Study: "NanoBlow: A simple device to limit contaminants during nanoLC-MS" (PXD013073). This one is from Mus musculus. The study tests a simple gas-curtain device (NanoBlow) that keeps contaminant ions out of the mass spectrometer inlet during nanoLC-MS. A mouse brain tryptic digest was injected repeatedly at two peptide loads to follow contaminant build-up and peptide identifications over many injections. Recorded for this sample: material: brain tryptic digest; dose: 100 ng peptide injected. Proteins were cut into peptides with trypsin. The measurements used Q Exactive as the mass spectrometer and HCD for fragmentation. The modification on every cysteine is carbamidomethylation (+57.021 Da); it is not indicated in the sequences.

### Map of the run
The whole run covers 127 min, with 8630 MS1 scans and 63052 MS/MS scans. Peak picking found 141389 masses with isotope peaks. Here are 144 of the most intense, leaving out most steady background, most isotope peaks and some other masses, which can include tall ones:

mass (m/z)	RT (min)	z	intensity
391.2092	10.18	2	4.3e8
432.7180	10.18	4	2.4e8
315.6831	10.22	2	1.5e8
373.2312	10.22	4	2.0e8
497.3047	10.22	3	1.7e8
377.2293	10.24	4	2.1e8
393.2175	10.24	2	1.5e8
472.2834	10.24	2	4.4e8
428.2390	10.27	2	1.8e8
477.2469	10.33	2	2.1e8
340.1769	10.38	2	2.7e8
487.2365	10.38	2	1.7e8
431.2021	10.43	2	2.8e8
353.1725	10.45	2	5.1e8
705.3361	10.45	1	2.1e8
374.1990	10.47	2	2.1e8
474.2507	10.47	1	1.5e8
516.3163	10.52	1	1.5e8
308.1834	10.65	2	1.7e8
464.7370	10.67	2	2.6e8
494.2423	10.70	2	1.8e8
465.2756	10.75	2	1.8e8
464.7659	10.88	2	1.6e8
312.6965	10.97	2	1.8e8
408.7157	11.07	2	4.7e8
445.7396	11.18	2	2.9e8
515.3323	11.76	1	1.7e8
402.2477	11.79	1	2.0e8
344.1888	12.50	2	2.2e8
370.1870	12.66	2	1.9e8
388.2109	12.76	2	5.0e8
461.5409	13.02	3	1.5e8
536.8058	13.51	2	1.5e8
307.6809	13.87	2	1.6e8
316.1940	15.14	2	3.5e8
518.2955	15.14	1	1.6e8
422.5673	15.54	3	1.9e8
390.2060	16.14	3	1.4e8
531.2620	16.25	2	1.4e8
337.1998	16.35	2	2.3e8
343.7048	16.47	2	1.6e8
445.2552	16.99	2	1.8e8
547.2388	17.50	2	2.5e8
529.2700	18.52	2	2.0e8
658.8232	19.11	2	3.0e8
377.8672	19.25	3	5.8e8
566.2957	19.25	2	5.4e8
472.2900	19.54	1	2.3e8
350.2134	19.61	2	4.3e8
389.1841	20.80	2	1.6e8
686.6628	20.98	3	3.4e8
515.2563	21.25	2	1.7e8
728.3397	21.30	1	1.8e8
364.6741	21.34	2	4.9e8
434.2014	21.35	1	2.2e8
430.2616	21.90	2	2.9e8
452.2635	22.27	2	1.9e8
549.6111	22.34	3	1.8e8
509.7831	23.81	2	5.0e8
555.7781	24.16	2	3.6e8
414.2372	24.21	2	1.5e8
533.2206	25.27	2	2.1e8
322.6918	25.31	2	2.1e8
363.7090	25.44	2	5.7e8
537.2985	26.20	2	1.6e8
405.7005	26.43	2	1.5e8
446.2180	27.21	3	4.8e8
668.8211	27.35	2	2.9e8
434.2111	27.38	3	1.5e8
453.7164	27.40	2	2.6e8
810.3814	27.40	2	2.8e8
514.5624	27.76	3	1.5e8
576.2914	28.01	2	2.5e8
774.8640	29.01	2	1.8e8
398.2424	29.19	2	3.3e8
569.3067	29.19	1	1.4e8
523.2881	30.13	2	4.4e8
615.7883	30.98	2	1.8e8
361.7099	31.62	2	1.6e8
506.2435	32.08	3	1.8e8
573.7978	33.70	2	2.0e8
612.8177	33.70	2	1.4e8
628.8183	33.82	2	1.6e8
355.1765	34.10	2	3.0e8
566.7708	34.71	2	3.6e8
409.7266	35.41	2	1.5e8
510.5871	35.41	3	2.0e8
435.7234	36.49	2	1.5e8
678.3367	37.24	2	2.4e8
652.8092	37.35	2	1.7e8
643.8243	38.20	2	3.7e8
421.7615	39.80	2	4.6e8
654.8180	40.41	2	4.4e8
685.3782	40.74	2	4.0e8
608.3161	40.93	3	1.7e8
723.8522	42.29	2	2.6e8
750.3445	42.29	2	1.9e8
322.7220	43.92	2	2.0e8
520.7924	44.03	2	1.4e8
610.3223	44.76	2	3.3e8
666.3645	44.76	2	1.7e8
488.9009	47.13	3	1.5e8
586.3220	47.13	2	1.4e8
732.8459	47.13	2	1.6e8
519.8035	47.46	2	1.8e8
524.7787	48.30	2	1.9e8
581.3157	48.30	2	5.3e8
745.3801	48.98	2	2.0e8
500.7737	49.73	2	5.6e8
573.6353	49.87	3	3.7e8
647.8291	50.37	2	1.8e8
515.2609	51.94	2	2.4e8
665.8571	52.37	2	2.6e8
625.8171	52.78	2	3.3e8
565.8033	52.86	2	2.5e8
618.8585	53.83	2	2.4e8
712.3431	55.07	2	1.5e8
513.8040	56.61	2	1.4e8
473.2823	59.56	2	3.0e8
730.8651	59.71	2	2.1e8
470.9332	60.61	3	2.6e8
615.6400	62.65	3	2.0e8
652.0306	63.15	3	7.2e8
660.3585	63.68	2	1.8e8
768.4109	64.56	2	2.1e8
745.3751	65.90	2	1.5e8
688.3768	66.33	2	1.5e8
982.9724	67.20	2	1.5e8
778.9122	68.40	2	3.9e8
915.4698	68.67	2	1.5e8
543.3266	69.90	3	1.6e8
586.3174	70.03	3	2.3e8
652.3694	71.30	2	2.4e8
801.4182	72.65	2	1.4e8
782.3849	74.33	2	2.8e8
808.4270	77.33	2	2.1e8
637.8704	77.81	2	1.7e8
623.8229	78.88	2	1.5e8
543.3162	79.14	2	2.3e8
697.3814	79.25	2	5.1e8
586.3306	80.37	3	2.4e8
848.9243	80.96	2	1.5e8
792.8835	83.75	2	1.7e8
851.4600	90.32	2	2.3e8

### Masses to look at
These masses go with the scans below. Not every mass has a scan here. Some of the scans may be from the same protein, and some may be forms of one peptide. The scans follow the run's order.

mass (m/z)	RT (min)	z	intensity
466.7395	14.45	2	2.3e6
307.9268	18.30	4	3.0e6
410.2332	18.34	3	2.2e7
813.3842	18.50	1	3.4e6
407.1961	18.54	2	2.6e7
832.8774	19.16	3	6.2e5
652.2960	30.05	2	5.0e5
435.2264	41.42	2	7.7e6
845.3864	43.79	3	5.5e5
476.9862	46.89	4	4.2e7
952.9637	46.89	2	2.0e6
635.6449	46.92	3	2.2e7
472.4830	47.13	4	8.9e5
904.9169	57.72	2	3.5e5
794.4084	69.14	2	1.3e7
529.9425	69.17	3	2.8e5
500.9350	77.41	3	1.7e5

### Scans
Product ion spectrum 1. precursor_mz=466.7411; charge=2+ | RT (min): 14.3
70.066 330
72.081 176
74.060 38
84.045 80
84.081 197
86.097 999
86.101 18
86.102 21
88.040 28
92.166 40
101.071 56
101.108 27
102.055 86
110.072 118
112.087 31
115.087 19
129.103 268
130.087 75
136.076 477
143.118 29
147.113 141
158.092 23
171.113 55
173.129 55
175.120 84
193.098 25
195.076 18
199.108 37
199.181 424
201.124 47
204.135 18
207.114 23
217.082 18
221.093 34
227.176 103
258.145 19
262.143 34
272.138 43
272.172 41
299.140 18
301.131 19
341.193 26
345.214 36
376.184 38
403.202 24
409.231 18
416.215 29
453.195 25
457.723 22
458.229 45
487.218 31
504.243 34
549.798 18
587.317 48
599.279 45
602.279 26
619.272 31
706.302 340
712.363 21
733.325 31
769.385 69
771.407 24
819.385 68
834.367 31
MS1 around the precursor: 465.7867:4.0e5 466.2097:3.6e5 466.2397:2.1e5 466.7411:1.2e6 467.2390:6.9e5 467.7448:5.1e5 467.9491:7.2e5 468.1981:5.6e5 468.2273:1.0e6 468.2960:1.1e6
Interpretation: LLSDQNDK, 99%
Explained peaks: 84.045 -> Imm-Q-NH3 | 84.081 -> Imm-K-NH3 | 86.097 -> Imm-L/I | 88.040 -> Imm-D | 101.071 -> Imm-Q | 101.108 -> Imm-K | 129.103 -> y1-H2O | 130.087 -> y1-NH3 | 147.113 -> y1 | 173.129 -> internal LS-CO | 199.181 -> a2 | 201.124 -> internal LS | 227.176 -> b2 | 262.143 -> y2 | 301.131 -> y5-H2O^2 | 376.184 -> y3 | 458.229 -> prec-NH3^2 | 487.218 -> y4-NH3 | 504.243 -> y4 | 619.272 -> y5 | 706.302 -> y6 | 819.385 -> y7

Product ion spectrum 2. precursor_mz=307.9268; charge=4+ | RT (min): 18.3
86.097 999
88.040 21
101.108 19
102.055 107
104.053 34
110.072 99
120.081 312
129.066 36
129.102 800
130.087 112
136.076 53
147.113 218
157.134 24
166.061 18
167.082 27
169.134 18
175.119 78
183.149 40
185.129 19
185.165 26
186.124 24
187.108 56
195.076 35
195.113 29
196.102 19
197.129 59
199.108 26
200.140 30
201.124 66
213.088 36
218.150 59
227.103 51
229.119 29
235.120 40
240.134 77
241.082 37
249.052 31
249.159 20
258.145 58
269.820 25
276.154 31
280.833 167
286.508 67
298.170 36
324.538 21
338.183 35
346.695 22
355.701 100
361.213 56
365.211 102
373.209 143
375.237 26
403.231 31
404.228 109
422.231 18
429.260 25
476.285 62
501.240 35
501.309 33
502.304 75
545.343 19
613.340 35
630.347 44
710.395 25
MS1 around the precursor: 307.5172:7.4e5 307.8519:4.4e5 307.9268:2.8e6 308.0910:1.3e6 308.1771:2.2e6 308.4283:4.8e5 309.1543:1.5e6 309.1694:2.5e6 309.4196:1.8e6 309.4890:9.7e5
Interpretation: EEIKVEKPEK, 99%
Explained peaks: 86.097 -> Imm-L/I | 101.108 -> Imm-K | 102.055 -> a1 | 129.102 -> y1-H2O | 130.087 -> y1-NH3 | 147.113 -> y1 | 187.108 -> y3^2 | 241.082 -> b2-H2O | 258.145 -> y2-H2O | 276.154 -> y2 | 286.508 -> y7^3 | 365.211 -> y6^2 | 373.209 -> y3 | 429.260 -> y7^2 | 630.347 -> y5

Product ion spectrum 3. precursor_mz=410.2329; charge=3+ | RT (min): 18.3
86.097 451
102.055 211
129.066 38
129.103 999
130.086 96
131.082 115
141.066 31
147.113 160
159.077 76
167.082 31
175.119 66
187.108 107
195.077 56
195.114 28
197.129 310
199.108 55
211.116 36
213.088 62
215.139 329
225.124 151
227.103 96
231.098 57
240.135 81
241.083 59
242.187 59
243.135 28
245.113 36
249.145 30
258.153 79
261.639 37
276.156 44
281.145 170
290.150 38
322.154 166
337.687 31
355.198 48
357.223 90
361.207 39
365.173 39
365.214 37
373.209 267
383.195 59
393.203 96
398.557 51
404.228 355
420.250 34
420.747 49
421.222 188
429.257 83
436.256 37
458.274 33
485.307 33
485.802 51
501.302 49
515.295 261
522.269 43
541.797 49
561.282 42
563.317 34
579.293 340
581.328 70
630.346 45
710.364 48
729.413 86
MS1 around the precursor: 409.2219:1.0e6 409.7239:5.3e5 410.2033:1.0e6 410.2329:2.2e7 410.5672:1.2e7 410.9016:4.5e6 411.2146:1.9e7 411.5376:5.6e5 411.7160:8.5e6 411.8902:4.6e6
The same neutral mass as scan 2, at another charge and at about the same time. The peaks in common include that scan's y1, y2, y3, y3^2, y5, y6^2 and y7^2.
Interpretation: EEIKVEKPEK, 99%
Explained peaks: 86.097 -> Imm-L/I | 102.055 -> a1 | 129.103 -> y1-H2O | 130.086 -> y1-NH3 | 147.113 -> y1 | 187.108 -> y3^2 | 231.098 -> a2 | 241.083 -> b2-H2O | 276.156 -> y2 | 355.198 -> y3-H2O | 365.214 -> y6^2 | 373.209 -> y3 | 404.228 -> prec-H2O^3 | 420.250 -> y7-H2O^2 | 420.747 -> y7-NH3^2 | 429.257 -> y7^2 | 485.307 -> internal KVEK | 485.802 -> y8^2 | 501.302 -> y4 | 541.797 -> b9^2 | 581.328 -> b5-H2O | 630.346 -> y5 | 710.364 -> b6-H2O | 729.413 -> y6

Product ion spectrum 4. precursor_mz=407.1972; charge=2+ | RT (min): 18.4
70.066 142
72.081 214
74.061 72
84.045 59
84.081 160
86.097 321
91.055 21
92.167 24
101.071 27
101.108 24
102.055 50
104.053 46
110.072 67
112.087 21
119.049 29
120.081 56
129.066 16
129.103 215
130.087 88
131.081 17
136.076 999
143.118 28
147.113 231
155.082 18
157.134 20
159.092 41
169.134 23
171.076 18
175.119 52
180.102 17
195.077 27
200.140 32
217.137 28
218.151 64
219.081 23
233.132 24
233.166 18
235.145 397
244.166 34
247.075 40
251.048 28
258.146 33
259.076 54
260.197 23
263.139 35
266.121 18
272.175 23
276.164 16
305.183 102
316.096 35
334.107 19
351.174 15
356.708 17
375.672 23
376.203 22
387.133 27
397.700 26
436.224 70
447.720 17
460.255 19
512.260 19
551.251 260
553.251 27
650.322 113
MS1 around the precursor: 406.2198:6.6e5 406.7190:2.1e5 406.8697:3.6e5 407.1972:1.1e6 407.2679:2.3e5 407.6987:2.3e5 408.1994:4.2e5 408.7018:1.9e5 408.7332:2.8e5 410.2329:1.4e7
Interpretation: YVDMSAK, 99%
Explained peaks: 72.081 -> Imm-V | 84.081 -> Imm-K-NH3 | 101.108 -> Imm-K | 104.053 -> Imm-M | 129.103 -> y1-H2O | 130.087 -> y1-NH3 | 136.076 -> Imm-Y | 147.113 -> y1 | 200.140 -> y2-H2O | 218.151 -> y2 | 219.081 -> internal MS | 235.145 -> a2 | 247.075 -> internal DM | 263.139 -> b2 | 305.183 -> y3 | 316.096 -> internal DMS-H2O | 334.107 -> internal DMS | 436.224 -> y4 | 551.251 -> y5 | 650.322 -> y6

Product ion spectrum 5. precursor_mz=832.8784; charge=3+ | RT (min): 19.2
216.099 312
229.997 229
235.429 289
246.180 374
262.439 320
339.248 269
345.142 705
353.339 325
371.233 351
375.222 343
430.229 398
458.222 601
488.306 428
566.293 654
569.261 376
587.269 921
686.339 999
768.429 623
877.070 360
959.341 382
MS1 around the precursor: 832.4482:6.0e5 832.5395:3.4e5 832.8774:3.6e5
Interpretation: no reliable match

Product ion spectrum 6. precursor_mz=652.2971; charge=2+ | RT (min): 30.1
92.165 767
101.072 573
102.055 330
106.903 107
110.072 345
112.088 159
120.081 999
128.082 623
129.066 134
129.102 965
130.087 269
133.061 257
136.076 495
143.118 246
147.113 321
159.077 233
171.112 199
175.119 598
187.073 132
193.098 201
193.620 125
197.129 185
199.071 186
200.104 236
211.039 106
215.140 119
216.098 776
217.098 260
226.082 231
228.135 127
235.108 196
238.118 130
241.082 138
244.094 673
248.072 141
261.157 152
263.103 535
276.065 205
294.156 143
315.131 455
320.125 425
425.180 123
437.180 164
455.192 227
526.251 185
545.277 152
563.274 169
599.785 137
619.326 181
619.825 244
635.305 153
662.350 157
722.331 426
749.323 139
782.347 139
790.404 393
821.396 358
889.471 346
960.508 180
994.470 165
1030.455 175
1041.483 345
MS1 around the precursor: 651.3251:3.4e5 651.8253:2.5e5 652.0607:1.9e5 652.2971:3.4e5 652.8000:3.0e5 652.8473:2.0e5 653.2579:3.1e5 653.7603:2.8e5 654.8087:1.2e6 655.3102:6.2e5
Interpretation: FDGYVSDSATNK, 99%
Explained peaks: 120.081 -> Imm-F | 129.102 -> y1-H2O | 130.087 -> y1-NH3 | 136.076 -> Imm-Y | 147.113 -> y1 | 235.108 -> a2 | 261.157 -> y2 | 263.103 -> b2 | 320.125 -> b3 | 635.305 -> y6 | 722.331 -> y7 | 821.396 -> y8 | 1041.483 -> y10

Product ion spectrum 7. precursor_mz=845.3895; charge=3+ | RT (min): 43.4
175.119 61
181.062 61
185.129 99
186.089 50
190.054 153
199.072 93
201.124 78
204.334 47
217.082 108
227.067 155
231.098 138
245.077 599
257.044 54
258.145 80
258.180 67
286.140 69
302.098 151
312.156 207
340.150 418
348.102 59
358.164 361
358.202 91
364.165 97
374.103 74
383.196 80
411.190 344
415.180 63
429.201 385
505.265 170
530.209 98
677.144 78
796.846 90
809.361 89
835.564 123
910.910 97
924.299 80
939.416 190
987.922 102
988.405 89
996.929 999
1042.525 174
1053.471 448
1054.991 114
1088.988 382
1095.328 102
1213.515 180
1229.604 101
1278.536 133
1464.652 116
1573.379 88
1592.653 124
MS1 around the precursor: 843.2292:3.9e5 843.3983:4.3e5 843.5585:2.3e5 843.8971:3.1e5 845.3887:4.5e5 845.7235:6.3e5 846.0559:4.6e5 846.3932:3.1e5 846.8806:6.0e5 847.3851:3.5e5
Interpretation: EDIAIN[+0.9840]GEVEGKEEEEQETQEK, 90%
Explained peaks: 185.129 -> internal IA | 217.082 -> a2 | 227.067 -> b2-H2O | 231.098 -> internal ET | 245.077 -> b2 | 258.145 -> y2-H2O | 286.140 -> internal IN[+0.9840]G | 302.098 -> internal N[+0.9840]GE | 340.150 -> b3-H2O | 358.164 -> b3 | 411.190 -> b4-H2O | 415.180 -> internal IN[+0.9840]GE | 429.201 -> b4 | 505.265 -> y4 | 796.846 -> y13^2 | 910.910 -> y15^2 | 939.416 -> y16^2 | 987.922 -> y17-H2O^2 | 988.405 -> y17-NH3^2 | 996.929 -> y17^2 | 1053.471 -> y18^2 | 1088.988 -> y19^2 | 1278.536 -> y10

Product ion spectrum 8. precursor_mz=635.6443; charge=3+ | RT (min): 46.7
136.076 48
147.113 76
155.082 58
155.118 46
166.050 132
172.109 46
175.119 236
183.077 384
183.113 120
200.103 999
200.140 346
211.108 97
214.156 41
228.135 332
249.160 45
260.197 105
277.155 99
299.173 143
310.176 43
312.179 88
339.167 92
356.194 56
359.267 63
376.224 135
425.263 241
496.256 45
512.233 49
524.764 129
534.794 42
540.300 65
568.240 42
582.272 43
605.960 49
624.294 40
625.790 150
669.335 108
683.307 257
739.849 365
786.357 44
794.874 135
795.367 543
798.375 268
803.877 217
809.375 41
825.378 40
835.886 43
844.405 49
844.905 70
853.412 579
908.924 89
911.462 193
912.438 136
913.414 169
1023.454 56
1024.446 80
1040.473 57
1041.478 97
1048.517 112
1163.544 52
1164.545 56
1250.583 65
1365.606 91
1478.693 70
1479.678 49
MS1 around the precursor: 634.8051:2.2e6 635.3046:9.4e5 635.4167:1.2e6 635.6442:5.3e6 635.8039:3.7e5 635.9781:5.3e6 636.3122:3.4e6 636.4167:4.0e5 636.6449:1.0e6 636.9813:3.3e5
Interpretation: AQVQLDSDHLEEDIHR, 99%
Explained peaks: 172.109 -> a2 | 175.119 -> y1 | 183.077 -> b2-NH3 | 200.103 -> b2 | 299.173 -> b3 | 312.179 -> y2 | 425.263 -> y3 | 524.764 -> y8^2 | 582.272 -> y9^2 | 625.790 -> y10^2 | 669.335 -> y5 | 739.849 -> y12^2 | 794.874 -> y13-H2O^2 | 795.367 -> y13-NH3^2 | 798.375 -> y6 | 803.877 -> y13^2 | 844.405 -> y14-H2O^2 | 844.905 -> y14-NH3^2 | 853.412 -> y14^2 | 908.924 -> y15-NH3^2 | 911.462 -> y7 | 1048.517 -> y8 | 1163.544 -> y9 | 1164.545 -> y9 M+1 | 1250.583 -> y10 | 1478.693 -> y12
Another precursor seems to contribute: NLQSAEEWYK (2+, m/z 634.30): 147.113 -> y1 | 228.135 -> b2 | 310.176 -> y2 | 356.194 -> b3 | 496.256 -> y3 | 825.378 -> y6 | 1040.473 -> y8

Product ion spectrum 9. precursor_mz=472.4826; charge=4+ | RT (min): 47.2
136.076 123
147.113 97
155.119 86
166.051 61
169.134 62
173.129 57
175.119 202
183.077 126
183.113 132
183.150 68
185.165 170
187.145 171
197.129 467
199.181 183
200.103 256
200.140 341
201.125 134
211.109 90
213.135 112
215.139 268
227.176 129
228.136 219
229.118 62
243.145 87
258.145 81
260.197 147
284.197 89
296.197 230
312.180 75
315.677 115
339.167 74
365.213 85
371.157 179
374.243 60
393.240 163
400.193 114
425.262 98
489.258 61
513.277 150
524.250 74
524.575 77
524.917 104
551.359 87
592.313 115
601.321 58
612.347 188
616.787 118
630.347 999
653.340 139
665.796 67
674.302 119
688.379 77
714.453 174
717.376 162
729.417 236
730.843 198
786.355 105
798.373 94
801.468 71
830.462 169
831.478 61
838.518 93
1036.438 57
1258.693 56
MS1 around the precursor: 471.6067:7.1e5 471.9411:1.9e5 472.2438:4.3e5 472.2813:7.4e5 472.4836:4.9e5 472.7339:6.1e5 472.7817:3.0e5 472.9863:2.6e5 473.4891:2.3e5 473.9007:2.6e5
Relative to scan 8, this peptide measures about 18.01 Da lighter. Recurring here: that scan's b2, y1, y2, y3 and y6. Moved by the same mass, divided by the ion's charge: that scan's y10^2 to 616.787, y12^2 to 730.843.
Interpretation: AQVQLDSD[-18.0106]HLEEDIHR, 65%; else AQVQLDS[-18.0106]DHLEEDIHR, 20%
Explained peaks (best match): 175.119 -> y1 | 183.077 -> b2-NH3 | 200.103 -> b2 | 213.135 -> y3^2 | 312.180 -> y2 | 425.262 -> y3 | 616.787 -> y10^2 | 665.796 -> b12-NH3^2 | 730.843 -> y12^2 | 786.355 -> y13-NH3^2 | 798.373 -> y6

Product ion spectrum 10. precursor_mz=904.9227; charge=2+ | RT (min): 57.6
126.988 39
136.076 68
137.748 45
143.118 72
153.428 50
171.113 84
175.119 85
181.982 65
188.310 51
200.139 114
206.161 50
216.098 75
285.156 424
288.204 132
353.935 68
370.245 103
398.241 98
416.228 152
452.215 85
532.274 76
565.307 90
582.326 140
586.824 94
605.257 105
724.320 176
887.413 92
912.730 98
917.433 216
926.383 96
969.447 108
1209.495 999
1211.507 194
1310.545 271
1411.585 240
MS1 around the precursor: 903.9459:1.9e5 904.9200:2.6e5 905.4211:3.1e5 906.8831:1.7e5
Interpretation: GLNLTTPGESDGFCANR, 99%
Explained peaks: 143.118 -> a2 | 171.113 -> b2 | 175.119 -> y1 | 285.156 -> b3 | 370.245 -> a4 | 398.241 -> b4 | 582.326 -> b6-H2O | 605.257 -> y11^2 | 724.320 -> y6 | 926.383 -> y8 | 1209.495 -> y11 | 1310.545 -> y12 | 1411.585 -> y13

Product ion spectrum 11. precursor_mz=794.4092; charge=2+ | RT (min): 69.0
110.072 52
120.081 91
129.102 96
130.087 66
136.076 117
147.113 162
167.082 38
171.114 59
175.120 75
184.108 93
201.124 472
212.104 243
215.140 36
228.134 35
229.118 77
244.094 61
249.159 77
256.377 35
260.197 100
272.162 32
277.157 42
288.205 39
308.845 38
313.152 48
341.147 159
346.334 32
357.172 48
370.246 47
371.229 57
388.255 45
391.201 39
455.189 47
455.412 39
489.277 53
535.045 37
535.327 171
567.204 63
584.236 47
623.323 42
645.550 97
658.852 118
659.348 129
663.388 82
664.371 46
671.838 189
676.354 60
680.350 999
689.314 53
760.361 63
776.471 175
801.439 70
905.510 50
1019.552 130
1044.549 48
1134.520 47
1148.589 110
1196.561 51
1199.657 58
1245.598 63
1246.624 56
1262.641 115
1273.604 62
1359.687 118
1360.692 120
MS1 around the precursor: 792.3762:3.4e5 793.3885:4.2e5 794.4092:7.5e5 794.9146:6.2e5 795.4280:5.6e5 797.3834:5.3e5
Interpretation: DIPNENELQFQIK, 99%
Explained peaks: 120.081 -> Imm-F | 129.102 -> y1-H2O | 130.087 -> y1-NH3 | 147.113 -> y1 | 184.108 -> internal PN-CO | 201.124 -> a2 | 212.104 -> internal PN | 229.118 -> b2 | 244.094 -> internal NE | 260.197 -> y2 | 341.147 -> internal PNE | 370.246 -> y3-H2O | 371.229 -> y3-NH3 | 388.255 -> y3 | 455.189 -> internal PNEN | 535.327 -> y4 | 663.388 -> y5 | 671.838 -> y11-NH3^2 | 680.350 -> y11^2 | 776.471 -> y6 | 905.510 -> y7 | 1019.552 -> y8 | 1148.589 -> y9 | 1245.598 -> y10-NH3 | 1262.641 -> y10 | 1359.687 -> y11 | 1360.692 -> y11 M+1

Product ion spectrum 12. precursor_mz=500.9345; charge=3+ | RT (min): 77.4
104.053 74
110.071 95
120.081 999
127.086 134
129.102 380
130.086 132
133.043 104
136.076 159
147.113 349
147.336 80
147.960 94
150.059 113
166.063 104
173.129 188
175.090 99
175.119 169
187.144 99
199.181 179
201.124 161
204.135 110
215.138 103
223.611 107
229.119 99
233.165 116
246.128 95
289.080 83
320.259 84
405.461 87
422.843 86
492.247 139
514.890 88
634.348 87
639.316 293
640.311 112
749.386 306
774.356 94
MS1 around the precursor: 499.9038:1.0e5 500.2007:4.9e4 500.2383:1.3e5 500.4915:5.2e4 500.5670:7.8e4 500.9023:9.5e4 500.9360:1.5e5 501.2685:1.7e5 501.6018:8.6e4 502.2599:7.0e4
Interpretation: KFTDFIDTCLIK, 99%
Explained peaks: 120.081 -> Imm-F | 129.102 -> y1-H2O | 130.086 -> y1-NH3 | 133.043 -> Imm-C(cam) | 147.113 -> y1 | 187.144 -> y3^2 | 201.124 -> internal ID-CO | 229.119 -> internal ID | 492.247 -> b4 | 639.316 -> b5 | 749.386 -> y6

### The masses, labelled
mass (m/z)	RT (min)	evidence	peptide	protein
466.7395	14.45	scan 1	LLSDQNDK	Lmnb2
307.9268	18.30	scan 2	EEIKVEKPEK	Nefm
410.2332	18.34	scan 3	EEIKVEKPEK	Nefm
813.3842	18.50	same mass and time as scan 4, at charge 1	YVDMSAK	Atp5po
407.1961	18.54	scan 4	YVDMSAK	Atp5po
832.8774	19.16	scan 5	no label	-
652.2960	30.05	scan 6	FDGYVSDSATNK	Slc27a1
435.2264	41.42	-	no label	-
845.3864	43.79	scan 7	EDIAIN[+0.9840]GEVEGKEEEEQETQEK	Nefm
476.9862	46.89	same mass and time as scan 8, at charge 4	AQVQLDSDHLEEDIHR	Nefm
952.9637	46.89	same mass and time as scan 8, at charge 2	AQVQLDSDHLEEDIHR	Nefm
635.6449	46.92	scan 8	AQVQLDSDHLEEDIHR	Nefm
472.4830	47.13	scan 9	AQVQLDSD[-18.0106]HLEEDIHR (uncertain)	Nefm, if the peptide is right
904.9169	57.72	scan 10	GLNLTTPGESDGFCANR	Coro7
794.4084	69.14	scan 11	DIPNENELQFQIK	Ap2b1
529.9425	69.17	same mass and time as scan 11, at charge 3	DIPNENELQFQIK	Ap2b1
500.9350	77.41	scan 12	KFTDFIDTCLIK	Mink1

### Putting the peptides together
- Scans 2, 3, 7 and 8: 3 peptides of Neurofilament medium polypeptide (Nefm, P08553). These scans cover residues 167-182, 593-602 and 730-751 of its 848 residues. Scan 9 may belong here too.